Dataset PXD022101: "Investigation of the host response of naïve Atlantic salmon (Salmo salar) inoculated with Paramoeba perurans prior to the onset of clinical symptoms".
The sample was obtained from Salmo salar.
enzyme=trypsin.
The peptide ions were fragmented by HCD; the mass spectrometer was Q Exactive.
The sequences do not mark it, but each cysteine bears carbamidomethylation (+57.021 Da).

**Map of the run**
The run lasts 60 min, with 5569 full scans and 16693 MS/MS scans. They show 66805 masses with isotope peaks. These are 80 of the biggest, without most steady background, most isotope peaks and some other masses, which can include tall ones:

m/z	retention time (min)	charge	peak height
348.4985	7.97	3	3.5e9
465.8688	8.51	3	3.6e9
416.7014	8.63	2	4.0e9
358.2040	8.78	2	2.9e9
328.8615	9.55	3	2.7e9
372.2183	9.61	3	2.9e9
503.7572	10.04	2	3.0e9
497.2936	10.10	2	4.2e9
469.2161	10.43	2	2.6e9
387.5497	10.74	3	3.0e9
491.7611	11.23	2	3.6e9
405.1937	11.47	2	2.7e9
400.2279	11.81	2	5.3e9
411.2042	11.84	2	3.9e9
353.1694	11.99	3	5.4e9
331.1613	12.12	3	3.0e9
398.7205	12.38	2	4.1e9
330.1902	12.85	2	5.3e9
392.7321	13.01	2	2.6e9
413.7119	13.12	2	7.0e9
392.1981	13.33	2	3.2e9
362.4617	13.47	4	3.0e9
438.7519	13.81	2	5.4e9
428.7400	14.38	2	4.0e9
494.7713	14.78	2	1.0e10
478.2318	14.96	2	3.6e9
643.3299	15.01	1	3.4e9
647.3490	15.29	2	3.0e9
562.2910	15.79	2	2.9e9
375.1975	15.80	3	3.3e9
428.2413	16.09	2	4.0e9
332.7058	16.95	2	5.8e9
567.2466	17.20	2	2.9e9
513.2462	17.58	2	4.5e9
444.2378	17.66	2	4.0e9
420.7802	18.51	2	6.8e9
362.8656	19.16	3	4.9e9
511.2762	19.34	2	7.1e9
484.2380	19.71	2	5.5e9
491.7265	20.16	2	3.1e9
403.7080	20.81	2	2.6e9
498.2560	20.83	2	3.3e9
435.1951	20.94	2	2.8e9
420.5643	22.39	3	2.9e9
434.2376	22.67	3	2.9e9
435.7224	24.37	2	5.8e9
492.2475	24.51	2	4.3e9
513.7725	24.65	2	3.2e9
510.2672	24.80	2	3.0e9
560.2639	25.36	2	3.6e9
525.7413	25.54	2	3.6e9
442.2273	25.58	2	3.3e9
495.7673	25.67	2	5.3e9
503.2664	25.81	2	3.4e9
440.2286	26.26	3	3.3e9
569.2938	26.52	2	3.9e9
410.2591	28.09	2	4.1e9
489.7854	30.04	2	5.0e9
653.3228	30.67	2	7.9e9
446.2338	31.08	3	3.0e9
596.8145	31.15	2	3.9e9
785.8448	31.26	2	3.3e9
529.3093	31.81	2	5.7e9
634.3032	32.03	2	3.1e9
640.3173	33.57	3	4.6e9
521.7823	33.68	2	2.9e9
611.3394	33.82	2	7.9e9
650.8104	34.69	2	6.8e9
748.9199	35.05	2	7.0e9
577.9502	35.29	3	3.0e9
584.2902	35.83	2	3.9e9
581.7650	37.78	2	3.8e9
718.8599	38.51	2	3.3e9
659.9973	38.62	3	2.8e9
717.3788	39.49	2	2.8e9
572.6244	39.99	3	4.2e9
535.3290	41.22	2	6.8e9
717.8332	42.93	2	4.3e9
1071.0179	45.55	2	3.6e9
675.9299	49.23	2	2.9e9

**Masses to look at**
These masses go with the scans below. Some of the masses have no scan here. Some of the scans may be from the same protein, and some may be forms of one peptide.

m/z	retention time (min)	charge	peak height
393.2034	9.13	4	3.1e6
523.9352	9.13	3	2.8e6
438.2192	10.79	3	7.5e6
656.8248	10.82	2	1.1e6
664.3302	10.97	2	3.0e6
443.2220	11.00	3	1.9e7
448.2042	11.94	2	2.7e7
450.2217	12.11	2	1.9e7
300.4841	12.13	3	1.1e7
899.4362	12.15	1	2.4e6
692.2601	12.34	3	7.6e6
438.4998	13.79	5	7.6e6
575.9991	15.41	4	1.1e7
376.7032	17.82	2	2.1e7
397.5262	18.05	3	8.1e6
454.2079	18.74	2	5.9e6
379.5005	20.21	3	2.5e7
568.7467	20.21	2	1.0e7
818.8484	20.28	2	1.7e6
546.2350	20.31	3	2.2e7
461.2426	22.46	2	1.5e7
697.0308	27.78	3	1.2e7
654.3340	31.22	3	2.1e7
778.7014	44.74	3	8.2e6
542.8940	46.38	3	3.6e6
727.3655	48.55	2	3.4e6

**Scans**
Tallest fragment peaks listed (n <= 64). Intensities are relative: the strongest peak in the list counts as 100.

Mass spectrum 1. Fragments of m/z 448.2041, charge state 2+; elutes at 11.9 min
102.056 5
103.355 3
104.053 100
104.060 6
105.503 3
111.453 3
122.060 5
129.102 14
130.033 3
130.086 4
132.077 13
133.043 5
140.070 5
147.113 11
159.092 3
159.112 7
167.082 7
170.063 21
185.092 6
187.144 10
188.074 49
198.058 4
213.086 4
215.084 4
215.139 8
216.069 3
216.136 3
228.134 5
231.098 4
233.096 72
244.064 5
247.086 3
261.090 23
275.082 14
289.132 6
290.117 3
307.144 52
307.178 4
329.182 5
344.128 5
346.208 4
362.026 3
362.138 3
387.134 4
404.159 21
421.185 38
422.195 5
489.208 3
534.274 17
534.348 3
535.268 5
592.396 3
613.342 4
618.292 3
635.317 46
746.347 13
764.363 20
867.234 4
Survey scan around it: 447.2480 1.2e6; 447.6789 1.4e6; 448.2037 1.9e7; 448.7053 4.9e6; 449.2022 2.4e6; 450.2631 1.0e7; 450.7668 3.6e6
Peak identities: 102.056 = imm(E), 104.053 = imm(M), 129.102 = y1-H2O, 130.086 = y1-NH3, 133.043 = imm(C(cam)), 147.113 = y1, 187.144 = internal-TL-CO, 213.086 = internal-ET-H2O, 215.139 = internal-TL, 228.134 = internal-LN, 231.098 = internal-ET, 233.096 = a2, 247.086 = internal-NC-CO, 261.090 = b2, 275.082 = internal-NC, 289.132 = y2-H2O, 290.117 = y2-NH3, 307.144 = y2, 329.182 = internal-TLN, 344.128 = b3-H2O, 362.138 = b3, 404.159 = y3-NH3, 421.185 = y3, 534.274 = y4, 618.292 = y5-NH3, 635.317 = y5, 746.347 = y6-H2O, 764.363 = y6
Likeliest peptide: METLNCK, very strong, 99%
From: Complement component C6 (CO6, C0H9G0)

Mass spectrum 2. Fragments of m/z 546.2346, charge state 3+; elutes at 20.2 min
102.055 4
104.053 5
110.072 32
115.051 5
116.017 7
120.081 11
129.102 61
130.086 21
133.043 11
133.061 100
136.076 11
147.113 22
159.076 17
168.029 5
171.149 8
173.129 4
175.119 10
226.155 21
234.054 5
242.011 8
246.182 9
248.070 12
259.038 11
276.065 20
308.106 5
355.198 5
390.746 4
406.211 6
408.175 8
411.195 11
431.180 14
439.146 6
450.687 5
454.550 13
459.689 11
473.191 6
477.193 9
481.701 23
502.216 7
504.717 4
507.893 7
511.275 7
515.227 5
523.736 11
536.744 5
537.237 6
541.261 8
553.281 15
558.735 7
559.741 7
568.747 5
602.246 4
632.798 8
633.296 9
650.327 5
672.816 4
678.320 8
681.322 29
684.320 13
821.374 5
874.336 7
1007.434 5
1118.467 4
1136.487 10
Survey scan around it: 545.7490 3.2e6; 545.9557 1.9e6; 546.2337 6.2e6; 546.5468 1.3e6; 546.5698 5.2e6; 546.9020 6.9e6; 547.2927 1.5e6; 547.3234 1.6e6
Peak identities: 102.055 = imm(E), 104.053 = imm(M), 110.072 = imm(H), 120.081 = imm(F), 129.102 = y1-H2O, 130.086 = y1-NH3, 133.043 = imm(C(cam)), 147.113 = y1, 246.182 = y2, 248.070 = a2, 276.065 = b2, 355.198 = internal-PKE, 406.211 = y3, 411.195 = y6(2+), 439.146 = internal-MFC, 454.550 = y11(3+), 477.193 = b8(2+), 507.893 = y12(3+), 515.227 = internal-CPKE, 541.261 = internal-PKEGE, 553.281 = y4, 559.741 = y9-H2O(2+), 568.747 = y9(2+), 632.798 = y10(2+), 633.296 = y10(2+) isotope, 678.320 = internal-PKEGEH, 681.322 = y11(2+), 684.320 = y5, 821.374 = y6, 1007.434 = y8, 1118.467 = y9-H2O, 1136.487 = y9
Likeliest peptide: DCPKEGEHMFCVK, very strong, 99%
From: Complement component C6 (CO6, C0H9G0)

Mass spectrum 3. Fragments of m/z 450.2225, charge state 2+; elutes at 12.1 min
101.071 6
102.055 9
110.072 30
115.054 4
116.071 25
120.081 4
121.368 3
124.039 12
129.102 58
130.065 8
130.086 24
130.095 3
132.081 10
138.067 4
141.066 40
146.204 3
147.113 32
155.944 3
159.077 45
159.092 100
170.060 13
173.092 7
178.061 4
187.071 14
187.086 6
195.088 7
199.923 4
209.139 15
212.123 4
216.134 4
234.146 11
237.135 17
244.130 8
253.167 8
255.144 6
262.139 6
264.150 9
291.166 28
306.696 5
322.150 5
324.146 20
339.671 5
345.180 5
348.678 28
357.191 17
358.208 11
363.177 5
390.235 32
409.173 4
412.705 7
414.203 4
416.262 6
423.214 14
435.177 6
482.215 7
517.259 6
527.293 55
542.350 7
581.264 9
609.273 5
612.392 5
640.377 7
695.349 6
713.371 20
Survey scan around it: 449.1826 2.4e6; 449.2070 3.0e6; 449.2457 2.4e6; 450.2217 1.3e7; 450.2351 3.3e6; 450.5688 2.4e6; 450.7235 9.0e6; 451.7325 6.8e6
Peak identities: 102.055 = imm(E), 110.072 = imm(H), 129.102 = y1-H2O, 130.086 = y1-NH3, 147.113 = y1, 159.077 = a2, 159.092 = imm(W), 187.071 = b2, 209.139 = internal-HV-CO, 216.134 = y2-H2O, 234.146 = y2, 237.135 = internal-HV, 244.130 = internal-VGS, 255.144 = y5-H2O(2+), 264.150 = y5(2+), 291.166 = y3, 324.146 = internal-WH, 348.678 = y6-NH3(2+), 357.191 = y6(2+), 390.235 = y4, 412.705 = y7-H2O(2+), 423.214 = internal-WHV, 527.293 = y5, 609.273 = b5, 713.371 = y6
Likeliest peptide: GEWHVGSK, very strong, 99%
From: Complement component C6 (CO6, C0H9G0)

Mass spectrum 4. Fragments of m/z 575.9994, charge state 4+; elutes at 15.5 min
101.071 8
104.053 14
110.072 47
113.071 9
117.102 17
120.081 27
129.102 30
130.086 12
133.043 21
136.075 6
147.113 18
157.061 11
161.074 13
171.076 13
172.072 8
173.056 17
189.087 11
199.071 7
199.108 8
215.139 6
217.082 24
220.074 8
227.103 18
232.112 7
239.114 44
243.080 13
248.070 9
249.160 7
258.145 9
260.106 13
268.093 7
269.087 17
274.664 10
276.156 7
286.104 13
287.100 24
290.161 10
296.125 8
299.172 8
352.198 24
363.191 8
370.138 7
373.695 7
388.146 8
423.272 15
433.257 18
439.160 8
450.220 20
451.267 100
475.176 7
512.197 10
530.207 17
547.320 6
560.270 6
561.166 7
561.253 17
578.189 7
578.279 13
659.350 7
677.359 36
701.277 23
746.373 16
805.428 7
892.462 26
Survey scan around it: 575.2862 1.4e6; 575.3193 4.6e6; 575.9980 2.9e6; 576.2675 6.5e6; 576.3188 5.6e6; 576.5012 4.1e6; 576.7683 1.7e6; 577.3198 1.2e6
Peak identities: 101.071 = imm(Q), 104.053 = imm(M), 110.072 = imm(H), 120.081 = imm(F), 129.102 = y1-H2O, 130.086 = y1-NH3, 133.043 = a1, 147.113 = y1, 220.074 = a2, 248.070 = b2, 258.145 = y2-H2O, 276.156 = y2, 363.191 = y3, 450.220 = y4, 560.270 = y5-H2O, 561.166 = b5-NH3, 561.253 = y5-NH3, 578.189 = b5, 578.279 = y5
Likeliest peptide: CSDNTMTEKHEGSFVQSSEK, strong, 90%
From: Complement component C6 (CO6, C0H9G0)

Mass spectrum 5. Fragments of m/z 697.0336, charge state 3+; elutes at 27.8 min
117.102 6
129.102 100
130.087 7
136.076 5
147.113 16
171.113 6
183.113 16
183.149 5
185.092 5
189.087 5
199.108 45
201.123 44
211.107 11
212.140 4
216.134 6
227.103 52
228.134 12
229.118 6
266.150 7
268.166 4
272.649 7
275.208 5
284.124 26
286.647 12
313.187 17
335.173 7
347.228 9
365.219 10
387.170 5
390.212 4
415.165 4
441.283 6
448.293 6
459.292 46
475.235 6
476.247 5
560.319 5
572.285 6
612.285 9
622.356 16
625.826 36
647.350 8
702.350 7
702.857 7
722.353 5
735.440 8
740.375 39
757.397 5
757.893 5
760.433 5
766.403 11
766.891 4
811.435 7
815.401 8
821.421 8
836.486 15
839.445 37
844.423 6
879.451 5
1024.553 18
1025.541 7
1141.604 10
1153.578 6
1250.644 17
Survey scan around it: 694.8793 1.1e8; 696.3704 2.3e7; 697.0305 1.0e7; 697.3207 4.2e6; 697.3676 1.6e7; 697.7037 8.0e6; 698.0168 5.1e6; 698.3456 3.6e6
Peak identities: 129.102 = y1-H2O, 130.087 = y1-NH3, 136.076 = imm(Y), 147.113 = y1, 229.118 = b4-H2O(2+), 266.150 = internal-PPA, 268.166 = internal-PAV, 275.208 = y2, 284.124 = internal-PEG, 286.647 = b5(2+), 313.187 = internal-PSK, 335.173 = b6(2+), 365.219 = internal-PPAV, 415.165 = internal-PEGM, 441.283 = y4-H2O, 459.292 = y4, 475.235 = b4, 476.247 = internal-YPSK, 572.285 = b5, 622.356 = y5, 625.826 = y11(2+), 735.440 = y6, 740.375 = b7, 836.486 = y7, 839.445 = b8, 1024.553 = y9, 1250.644 = y11
Likeliest peptide: KVCSPPAVPEGMTLYPSKK, very strong, 99%
From: Complement component C6 (CO6, C0H9G0)

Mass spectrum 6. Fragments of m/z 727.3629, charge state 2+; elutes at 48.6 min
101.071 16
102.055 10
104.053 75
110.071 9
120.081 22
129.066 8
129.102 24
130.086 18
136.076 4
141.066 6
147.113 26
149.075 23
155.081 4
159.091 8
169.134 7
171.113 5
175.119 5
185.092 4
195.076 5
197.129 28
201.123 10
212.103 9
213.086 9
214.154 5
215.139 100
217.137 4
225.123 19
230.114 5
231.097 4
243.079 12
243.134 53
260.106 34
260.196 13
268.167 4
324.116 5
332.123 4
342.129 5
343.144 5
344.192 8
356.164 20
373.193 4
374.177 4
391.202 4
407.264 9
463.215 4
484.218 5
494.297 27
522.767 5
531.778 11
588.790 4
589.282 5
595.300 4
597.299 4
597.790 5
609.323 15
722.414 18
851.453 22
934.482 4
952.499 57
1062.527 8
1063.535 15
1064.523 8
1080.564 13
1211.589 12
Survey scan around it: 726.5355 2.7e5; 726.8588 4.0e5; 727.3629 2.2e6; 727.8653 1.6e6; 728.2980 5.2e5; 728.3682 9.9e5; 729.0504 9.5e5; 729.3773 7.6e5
Peak identities: 101.071 = imm(Q), 102.055 = a1, 104.053 = imm(M), 120.081 = imm(F), 129.102 = y1-H2O, 130.086 = y1-NH3, 147.113 = y1, 212.103 = internal-QT-H2O, 213.086 = internal-TE-H2O, 215.139 = a2, 225.123 = b2-H2O, 230.114 = internal-QT, 231.097 = internal-TE, 243.134 = b2, 260.106 = internal-MQ, 260.196 = y2, 356.164 = b3-H2O, 373.193 = internal-LMQ, 374.177 = b3, 407.264 = y3, 463.215 = internal-LDSF, 484.218 = b4-H2O, 494.297 = y4, 531.778 = y9-H2O(2+), 597.299 = y10-H2O(2+), 597.790 = y10-NH3(2+), 609.323 = y5, 722.414 = y6, 851.453 = y7, 934.482 = y8-H2O, 952.499 = y8, 1063.535 = y9-NH3, 1080.564 = y9, 1211.589 = y10
Likeliest peptide: ELMQTELDSFLK, very strong, 99%
From: Protein S100 (LOC106606009, A0ABM3EUX7)

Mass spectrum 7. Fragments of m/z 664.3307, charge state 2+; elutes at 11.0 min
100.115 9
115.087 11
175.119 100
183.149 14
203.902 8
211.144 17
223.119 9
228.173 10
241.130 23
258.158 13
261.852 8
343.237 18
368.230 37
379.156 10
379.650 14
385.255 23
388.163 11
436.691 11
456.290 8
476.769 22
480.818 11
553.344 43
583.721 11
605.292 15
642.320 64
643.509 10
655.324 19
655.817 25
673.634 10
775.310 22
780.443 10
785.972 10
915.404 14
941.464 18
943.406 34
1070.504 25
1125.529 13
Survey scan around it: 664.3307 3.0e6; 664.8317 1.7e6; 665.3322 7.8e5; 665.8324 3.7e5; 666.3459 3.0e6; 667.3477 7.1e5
Peak identities: 175.119 = y1, 183.149 = internal-PL-CO, 211.144 = internal-PL, 241.130 = b2-NH3, 258.158 = b2, 368.230 = y3-NH3, 379.156 = b6-H2O(2+), 379.650 = b6-NH3(2+), 385.255 = y3, 388.163 = b6(2+), 436.691 = b7(2+), 456.290 = y4, 553.344 = y5, 605.292 = y10-NH3(2+), 655.324 = p-H2O(2+), 655.817 = p-NH3(2+), 775.310 = b6, 941.464 = y8, 943.406 = b8, 1070.504 = y9
Likeliest peptide: TRECNNPAPLR, very strong, 99%
From: Complement component C6 (CO6, C0H9G0)

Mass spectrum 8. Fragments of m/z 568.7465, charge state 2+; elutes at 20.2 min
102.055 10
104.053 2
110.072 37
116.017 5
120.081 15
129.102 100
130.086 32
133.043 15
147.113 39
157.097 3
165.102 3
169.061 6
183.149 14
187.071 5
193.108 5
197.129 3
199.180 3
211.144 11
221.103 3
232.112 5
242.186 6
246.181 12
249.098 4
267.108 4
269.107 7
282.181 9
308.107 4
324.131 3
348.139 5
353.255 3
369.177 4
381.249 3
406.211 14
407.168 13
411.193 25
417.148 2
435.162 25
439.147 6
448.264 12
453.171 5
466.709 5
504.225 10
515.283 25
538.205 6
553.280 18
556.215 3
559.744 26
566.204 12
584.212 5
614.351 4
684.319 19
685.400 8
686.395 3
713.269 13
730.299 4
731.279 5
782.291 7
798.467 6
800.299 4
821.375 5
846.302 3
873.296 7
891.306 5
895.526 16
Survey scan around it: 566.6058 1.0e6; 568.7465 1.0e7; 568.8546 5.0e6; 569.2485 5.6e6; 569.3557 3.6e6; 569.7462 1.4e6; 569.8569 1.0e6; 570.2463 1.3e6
Relative to scan 2, this peptide measures about 500.20 Da lighter. Recurring here: scan 2's y1, y2, y3, y4, y5, y6 and y6(2+).
Peak identities: 102.055 = a1, 104.053 = imm(M), 110.072 = imm(H), 120.081 = imm(F), 129.102 = y1-H2O, 130.086 = y1-NH3, 133.043 = imm(C(cam)), 147.113 = y1, 169.061 = b2-H2O, 187.071 = b2, 246.181 = y2, 249.098 = internal-EH-H2O, 267.108 = internal-EH, 269.107 = internal-HM, 308.107 = internal-FC, 324.131 = internal-GEH, 406.211 = y3, 411.193 = y6(2+), 435.162 = b4-H2O, 439.147 = internal-MFC, 453.171 = b4, 466.709 = y7-H2O(2+), 504.225 = y8(2+), 553.280 = y4, 556.215 = a5, 559.744 = p-H2O(2+), 566.204 = b5-H2O, 584.212 = b5, 684.319 = y5, 713.269 = b6-H2O, 731.279 = b6, 821.375 = y6, 873.296 = b7-H2O, 891.306 = b7
Likeliest peptide: EGEHMFCVK, very strong, 99%
From: Complement component C6 (CO6, C0H9G0)

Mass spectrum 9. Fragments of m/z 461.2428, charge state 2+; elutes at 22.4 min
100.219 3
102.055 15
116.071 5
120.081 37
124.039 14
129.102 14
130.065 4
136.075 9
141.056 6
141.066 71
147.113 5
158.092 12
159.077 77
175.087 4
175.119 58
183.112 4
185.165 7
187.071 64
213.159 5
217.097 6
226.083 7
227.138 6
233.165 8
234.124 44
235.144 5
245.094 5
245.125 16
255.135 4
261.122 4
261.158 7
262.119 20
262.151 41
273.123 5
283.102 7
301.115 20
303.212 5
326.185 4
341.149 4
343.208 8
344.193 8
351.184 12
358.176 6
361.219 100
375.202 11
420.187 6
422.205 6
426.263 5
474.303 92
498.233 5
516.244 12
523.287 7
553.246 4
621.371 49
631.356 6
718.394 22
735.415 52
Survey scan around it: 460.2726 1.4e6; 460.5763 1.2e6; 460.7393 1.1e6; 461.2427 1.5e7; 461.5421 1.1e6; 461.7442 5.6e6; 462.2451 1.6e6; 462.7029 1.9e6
Peak identities: 102.055 = imm(E), 120.081 = imm(F), 158.092 = y1-NH3, 159.077 = a2, 175.119 = y1, 185.165 = internal-IV-CO, 187.071 = b2, 213.159 = internal-IV, 233.165 = internal-FI-CO, 234.124 = internal-NF-CO, 245.125 = y2-NH3, 261.158 = internal-FI, 262.119 = internal-NF, 262.151 = y2, 283.102 = b3-H2O, 301.115 = b3, 343.208 = y3-H2O, 344.193 = y3-NH3, 361.219 = y3, 375.202 = internal-NFI, 474.303 = y4, 621.371 = y5, 718.394 = y6-NH3, 735.415 = y6
Likeliest peptide: GENFIVSR, very strong, 99%
From: A disintegrin and metalloproteinase with thrombospondin motifs 13 (adamts13, A0A1S3NJZ7)

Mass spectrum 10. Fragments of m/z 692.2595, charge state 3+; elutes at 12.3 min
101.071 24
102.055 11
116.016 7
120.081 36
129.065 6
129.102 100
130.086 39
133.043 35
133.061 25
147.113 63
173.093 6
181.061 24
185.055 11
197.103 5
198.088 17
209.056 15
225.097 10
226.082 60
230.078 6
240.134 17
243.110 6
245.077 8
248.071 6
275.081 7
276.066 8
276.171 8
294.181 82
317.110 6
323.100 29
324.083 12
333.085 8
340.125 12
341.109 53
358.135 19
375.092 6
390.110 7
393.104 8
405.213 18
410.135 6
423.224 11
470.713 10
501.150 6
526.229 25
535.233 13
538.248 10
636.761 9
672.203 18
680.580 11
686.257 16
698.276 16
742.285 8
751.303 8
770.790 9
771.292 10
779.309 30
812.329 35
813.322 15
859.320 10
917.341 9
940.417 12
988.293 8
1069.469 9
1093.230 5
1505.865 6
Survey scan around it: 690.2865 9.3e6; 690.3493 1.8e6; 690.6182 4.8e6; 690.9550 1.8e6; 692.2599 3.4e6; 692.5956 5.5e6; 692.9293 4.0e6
Peak identities: 101.071 = a1, 102.055 = imm(E), 120.081 = imm(F), 129.102 = y1-H2O, 130.086 = y1-NH3, 133.043 = imm(C(cam)), 147.113 = y1, 225.097 = b2-H2O, 226.082 = b2-NH3, 230.078 = internal-ND, 243.110 = b2, 245.077 = internal-DE, 248.071 = internal-DC-CO, 275.081 = internal-NC, 276.066 = internal-DC, 276.171 = y2-H2O, 294.181 = y2, 317.110 = internal-DNS, 333.085 = internal-DCG, 340.125 = b3-H2O, 341.109 = b3-NH3, 358.135 = b3, 390.110 = internal-NDC, 405.213 = y3-H2O, 423.224 = y3, 470.713 = y7(2+), 526.229 = y8-H2O(2+), 535.233 = y8(2+), 538.248 = y4, 672.203 = b6-H2O, 686.257 = p-H2O(3+), 698.276 = y5, 742.285 = y12-NH3(2+), 770.790 = y13-NH3(2+), 771.292 = y13-NH3(2+) isotope, 779.309 = y13(2+), 812.329 = y6, 859.320 = y14(2+), 940.417 = y7, 988.293 = b9-H2O, 1069.469 = y8
Likeliest peptide: QNDCGDNSDEKNCDEFK, very strong, 99%
From: Complement component C6 (CO6, C0H9G0)

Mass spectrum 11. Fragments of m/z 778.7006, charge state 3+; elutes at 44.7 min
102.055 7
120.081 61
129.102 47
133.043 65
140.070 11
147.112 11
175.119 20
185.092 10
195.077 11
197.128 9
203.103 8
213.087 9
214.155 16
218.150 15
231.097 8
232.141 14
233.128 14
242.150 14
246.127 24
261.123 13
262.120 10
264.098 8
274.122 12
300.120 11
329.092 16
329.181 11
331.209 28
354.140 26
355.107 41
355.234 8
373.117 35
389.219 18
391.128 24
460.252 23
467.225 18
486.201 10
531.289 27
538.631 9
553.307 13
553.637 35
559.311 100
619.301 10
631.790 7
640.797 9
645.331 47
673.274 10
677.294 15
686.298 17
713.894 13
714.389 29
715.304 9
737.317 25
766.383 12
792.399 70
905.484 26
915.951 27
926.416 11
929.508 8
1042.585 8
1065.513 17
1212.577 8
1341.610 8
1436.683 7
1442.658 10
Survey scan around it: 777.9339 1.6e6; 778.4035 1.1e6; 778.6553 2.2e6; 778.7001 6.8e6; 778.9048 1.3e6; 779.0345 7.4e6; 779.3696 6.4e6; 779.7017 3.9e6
Peak identities: 102.055 = a1, 120.081 = imm(F), 133.043 = imm(C(cam)), 175.119 = y1, 203.103 = a2, 213.087 = b2-H2O, 231.097 = b2, 232.141 = y2, 331.209 = y3, 373.117 = b3-H2O, 389.219 = internal-PYK, 391.128 = b3, 460.252 = y4, 486.201 = b4-H2O, 531.289 = y5, 645.331 = y6, 715.304 = b11(2+), 792.399 = y7, 905.484 = y8, 915.951 = y15(2+), 1065.513 = y9, 1212.577 = y10
Likeliest peptide: ETCLPYKTEFCIFNAEVGR, very strong, 99%
From: Complement component C6 (CO6, C0H9G0)

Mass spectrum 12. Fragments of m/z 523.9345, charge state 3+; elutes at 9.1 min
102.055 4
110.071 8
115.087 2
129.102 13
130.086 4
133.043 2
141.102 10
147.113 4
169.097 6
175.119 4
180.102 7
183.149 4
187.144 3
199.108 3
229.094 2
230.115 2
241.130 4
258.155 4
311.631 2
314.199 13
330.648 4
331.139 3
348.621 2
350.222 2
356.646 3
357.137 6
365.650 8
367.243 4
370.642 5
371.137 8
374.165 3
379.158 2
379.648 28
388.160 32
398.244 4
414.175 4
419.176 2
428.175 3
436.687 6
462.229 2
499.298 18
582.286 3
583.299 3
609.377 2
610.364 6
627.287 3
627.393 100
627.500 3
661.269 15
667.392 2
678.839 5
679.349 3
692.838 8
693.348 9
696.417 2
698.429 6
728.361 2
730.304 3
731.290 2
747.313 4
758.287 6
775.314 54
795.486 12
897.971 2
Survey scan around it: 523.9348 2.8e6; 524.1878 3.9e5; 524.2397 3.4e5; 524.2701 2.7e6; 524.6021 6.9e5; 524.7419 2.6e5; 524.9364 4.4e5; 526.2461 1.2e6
Compared with scan 7, the neutral mass is about 242.13 Da heavier. The peaks in common include that scan's b2, b6, b6(2+) and b7(2+). Shifted by that mass: that scan's y3 to 627.393 (y6 here), y4 to 698.429 (y7 here), y5 to 795.486 (y8 here).
Peak identities: 102.055 = imm(E), 129.102 = y1-H2O, 130.086 = y1-NH3, 133.043 = imm(C(cam)), 141.102 = internal-PA-CO, 147.113 = y1, 169.097 = internal-PA, 229.094 = internal-NN, 241.130 = b2-NH3, 258.155 = b2, 314.199 = y6(2+), 331.139 = b5(2+), 367.243 = internal-PLR, 379.158 = b6-H2O(2+), 379.648 = b6-NH3(2+), 388.160 = b6(2+), 398.244 = y8(2+), 428.175 = b7-NH3(2+), 436.687 = b7(2+), 610.364 = y6-NH3, 627.393 = y6, 661.269 = b5, 698.429 = y7, 758.287 = b6-NH3, 775.314 = b6, 795.486 = y8
Likeliest peptide: TRECNNPAPLRGGK, strong, 90%
From: Complement component C6 (CO6, C0H9G0)

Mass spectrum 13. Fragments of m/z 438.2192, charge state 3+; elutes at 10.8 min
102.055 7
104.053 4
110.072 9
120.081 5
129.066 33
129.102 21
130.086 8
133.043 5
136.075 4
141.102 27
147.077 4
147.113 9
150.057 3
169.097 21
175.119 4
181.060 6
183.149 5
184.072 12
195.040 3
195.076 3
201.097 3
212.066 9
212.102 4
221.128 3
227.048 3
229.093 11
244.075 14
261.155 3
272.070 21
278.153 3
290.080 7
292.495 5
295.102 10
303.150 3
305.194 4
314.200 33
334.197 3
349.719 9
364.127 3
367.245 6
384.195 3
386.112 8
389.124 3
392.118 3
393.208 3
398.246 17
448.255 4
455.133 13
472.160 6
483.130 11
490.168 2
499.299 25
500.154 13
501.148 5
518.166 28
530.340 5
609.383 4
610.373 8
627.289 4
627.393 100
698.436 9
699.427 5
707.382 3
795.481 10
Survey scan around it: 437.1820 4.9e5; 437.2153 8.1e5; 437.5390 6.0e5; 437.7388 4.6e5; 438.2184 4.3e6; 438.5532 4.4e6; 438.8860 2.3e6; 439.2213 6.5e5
Against scan 12, the neutral mass is about 257.15 Da lighter. Recurring here: scan 12's y1, y6, y6(2+), y7, y8 and y8(2+). Shifted by that mass: scan 12's b6 to 518.166 (b4 here).
Peak identities: 102.055 = a1, 129.102 = y1-H2O, 130.086 = y1-NH3, 133.043 = imm(C(cam)), 141.102 = internal-PA-CO, 147.113 = y1, 169.097 = internal-PA, 201.097 = internal-NN-CO, 212.102 = internal-NP, 229.093 = internal-NN, 261.155 = y3, 272.070 = b2-H2O, 290.080 = b2, 314.200 = y6(2+), 349.719 = y7(2+), 367.245 = internal-PLR, 386.112 = b3-H2O, 389.124 = internal-CNN, 398.246 = y8(2+), 490.168 = a4, 500.154 = b4-H2O, 518.166 = b4, 530.340 = y5, 627.393 = y6, 698.436 = y7, 795.481 = y8
Likeliest peptide: ECNNPAPLRGGK, very strong, 99%
From: Complement component C6 (CO6, C0H9G0)

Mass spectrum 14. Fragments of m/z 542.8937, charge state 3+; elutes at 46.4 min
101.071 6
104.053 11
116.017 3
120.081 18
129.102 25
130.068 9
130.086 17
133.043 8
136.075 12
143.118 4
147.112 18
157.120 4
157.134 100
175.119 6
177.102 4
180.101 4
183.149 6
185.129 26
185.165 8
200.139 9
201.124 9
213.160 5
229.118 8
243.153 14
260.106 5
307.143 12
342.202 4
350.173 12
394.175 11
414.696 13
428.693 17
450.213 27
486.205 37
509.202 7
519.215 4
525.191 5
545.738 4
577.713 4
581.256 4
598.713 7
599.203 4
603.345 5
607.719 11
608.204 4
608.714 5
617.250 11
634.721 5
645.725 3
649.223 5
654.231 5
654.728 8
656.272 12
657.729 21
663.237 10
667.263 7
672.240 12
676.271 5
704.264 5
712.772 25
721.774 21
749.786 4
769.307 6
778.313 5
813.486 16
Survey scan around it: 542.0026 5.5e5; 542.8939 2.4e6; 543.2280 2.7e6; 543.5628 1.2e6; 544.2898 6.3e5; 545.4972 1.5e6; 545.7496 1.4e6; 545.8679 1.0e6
Peak identities: 120.081 = imm(F), 129.102 = y1-H2O, 130.086 = y1-NH3, 133.043 = imm(C(cam)), 136.075 = imm(Y), 147.112 = y1, 157.134 = a2, 185.129 = b2, 185.165 = internal-LV-CO, 201.124 = internal-VE-CO, 213.160 = internal-LV, 229.118 = internal-VE, 307.143 = y2, 342.202 = internal-LVE, 394.175 = y3, 509.202 = y4, 519.215 = y12(3+), 598.713 = y9-H2O(2+), 599.203 = y9-NH3(2+), 607.719 = y9(2+), 656.272 = y5, 663.237 = y10-H2O(2+), 672.240 = y10(2+), 712.772 = y11-H2O(2+), 721.774 = y11(2+), 769.307 = y12-H2O(2+), 778.313 = y12(2+)
Likeliest peptide: ALVEYLEDFDSCK with a calcium ion in place of two protons (+37.947 Da); the site is not settled, strong, 90%
From: Complement component C6 (CO6, C0H9G0)

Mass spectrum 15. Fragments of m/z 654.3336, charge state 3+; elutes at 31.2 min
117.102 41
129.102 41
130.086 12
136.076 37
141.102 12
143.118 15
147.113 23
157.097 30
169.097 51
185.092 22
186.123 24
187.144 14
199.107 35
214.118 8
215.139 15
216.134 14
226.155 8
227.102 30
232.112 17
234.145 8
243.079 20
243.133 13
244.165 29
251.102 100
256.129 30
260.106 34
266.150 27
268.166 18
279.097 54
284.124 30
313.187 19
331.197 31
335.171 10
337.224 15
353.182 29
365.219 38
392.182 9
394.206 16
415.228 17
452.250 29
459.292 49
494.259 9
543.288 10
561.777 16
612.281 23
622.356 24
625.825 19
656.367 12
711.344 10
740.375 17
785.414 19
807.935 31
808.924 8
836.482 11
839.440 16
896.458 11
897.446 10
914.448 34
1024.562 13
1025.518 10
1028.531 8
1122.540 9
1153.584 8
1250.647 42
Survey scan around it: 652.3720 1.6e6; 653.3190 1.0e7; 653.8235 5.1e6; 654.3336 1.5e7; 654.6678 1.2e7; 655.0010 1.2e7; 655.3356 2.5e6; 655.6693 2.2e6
Relative to scan 5, this peptide measures about 128.10 Da lighter. Shared peaks include that scan's y1, y4, y5, y7, y11 and y11(2+). Shifted by that mass: that scan's b7 to 612.281 (b6 here), b8 to 711.344 (b7 here).
Peak identities: 129.102 = y1-H2O, 130.086 = y1-NH3, 136.076 = imm(Y), 147.113 = y1, 232.112 = a2, 260.106 = b2, 266.150 = internal-PPA, 268.166 = internal-PAV, 284.124 = internal-PEG, 313.187 = internal-PSK, 353.182 = internal-SPPA, 365.219 = internal-PPAV, 459.292 = y4, 494.259 = internal-PAVPE, 612.281 = b6, 622.356 = y5, 625.825 = y11(2+), 711.344 = b7, 807.935 = y15(2+), 836.482 = y7, 1153.584 = y10, 1250.647 = y11
Likeliest peptide: VCSPPAVPEGMTLYPSKK, very strong, 98%
From: Complement component C6 (CO6, C0H9G0)
Looks chimeric with: DYIEELQGNPK (2+), giving 244.165 = y2, 279.097 = b2, 392.182 = b3, 415.228 = y4, 543.288 = y5, 785.414 = y7

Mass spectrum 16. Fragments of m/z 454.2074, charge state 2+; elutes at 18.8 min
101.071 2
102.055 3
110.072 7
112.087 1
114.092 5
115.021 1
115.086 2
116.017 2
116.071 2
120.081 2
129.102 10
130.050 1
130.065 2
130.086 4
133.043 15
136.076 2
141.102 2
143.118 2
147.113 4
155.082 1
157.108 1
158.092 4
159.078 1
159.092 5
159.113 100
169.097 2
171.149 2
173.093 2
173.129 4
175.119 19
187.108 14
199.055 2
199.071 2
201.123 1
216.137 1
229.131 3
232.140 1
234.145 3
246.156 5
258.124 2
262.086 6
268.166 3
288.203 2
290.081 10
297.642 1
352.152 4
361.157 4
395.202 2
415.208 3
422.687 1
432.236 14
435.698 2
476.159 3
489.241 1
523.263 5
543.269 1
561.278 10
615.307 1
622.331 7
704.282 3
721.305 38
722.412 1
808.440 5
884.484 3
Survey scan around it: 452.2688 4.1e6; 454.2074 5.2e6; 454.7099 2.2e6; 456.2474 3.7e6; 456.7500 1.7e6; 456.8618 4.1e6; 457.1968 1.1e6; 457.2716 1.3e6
Peak identities: 102.055 = imm(E), 112.087 = imm(R-NH3), 133.043 = imm(C(cam)), 157.108 = y1-H2O, 158.092 = y1-NH3, 159.092 = imm(W), 159.113 = a2, 169.097 = b2-H2O, 175.119 = y1, 187.108 = b2, 229.131 = y2-NH3, 246.156 = y2, 258.124 = internal-WA, 262.086 = internal-CE-CO, 290.081 = internal-CE, 352.152 = y5-H2O(2+), 361.157 = y5(2+), 415.208 = y3-NH3, 432.236 = y3, 476.159 = internal-CEW, 543.269 = y4-H2O, 561.278 = y4, 704.282 = y5-NH3, 721.305 = y5
Likeliest peptide: SVCEWAR, very strong, 99%
From: A disintegrin and metalloproteinase with thrombospondin motifs 13 (adamts13, A0A1S3NJZ7)

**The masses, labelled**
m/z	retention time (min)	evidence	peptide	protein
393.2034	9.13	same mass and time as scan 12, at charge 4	TRECNNPAPLRGGK	CO6
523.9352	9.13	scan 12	TRECNNPAPLRGGK	CO6
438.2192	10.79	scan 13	ECNNPAPLRGGK	CO6
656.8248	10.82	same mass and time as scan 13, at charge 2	ECNNPAPLRGGK	CO6
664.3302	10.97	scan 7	TRECNNPAPLR	CO6
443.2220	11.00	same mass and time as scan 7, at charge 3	TRECNNPAPLR	CO6
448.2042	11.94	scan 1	METLNCK	CO6
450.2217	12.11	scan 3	GEWHVGSK	CO6
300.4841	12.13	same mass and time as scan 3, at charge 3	GEWHVGSK	CO6
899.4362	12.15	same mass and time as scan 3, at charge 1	GEWHVGSK	CO6
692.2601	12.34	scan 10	QNDCGDNSDEKNCDEFK	CO6
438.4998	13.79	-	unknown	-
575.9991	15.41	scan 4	CSDNTMTEKHEGSFVQSSEK	CO6
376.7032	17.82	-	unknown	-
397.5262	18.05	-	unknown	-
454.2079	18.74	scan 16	SVCEWAR	adamts13
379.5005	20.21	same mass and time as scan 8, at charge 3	EGEHMFCVK	CO6
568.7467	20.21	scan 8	EGEHMFCVK	CO6
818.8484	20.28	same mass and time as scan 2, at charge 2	DCPKEGEHMFCVK	CO6
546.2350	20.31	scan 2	DCPKEGEHMFCVK	CO6
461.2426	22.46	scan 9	GENFIVSR	adamts13
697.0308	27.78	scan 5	KVCSPPAVPEGMTLYPSKK	CO6
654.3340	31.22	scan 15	VCSPPAVPEGMTLYPSKK	CO6
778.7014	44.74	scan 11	ETCLPYKTEFCIFNAEVGR	CO6
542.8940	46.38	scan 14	ALVEYLEDFDSCK and a calcium ion in place of two protons (+37.947 Da), position not fixed by the fragments	CO6
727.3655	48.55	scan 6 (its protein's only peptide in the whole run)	ELMQTELDSFLK	Protein S100 (A0ABM3EUX7) (rests on one peptide)

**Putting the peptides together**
- Scans 1, 2, 3, 4, 5, 7, 8, 10, 11, 12, 13, 14 and 15: 13 peptides of Complement component C6 (CO6, C0H9G0). These scans cover residues 136-142, 161-177, 424-443, 514-526, 590-603, 706-724, 782-789, 796-814 and 891-903 of its 940 residues.
- Scans 9 and 16: 2 peptides of A disintegrin and metalloproteinase with thrombospondin motifs 13 (adamts13, A0A1S3NJZ7). These scans cover residues 283-289 and 618-625 of its 1555 residues.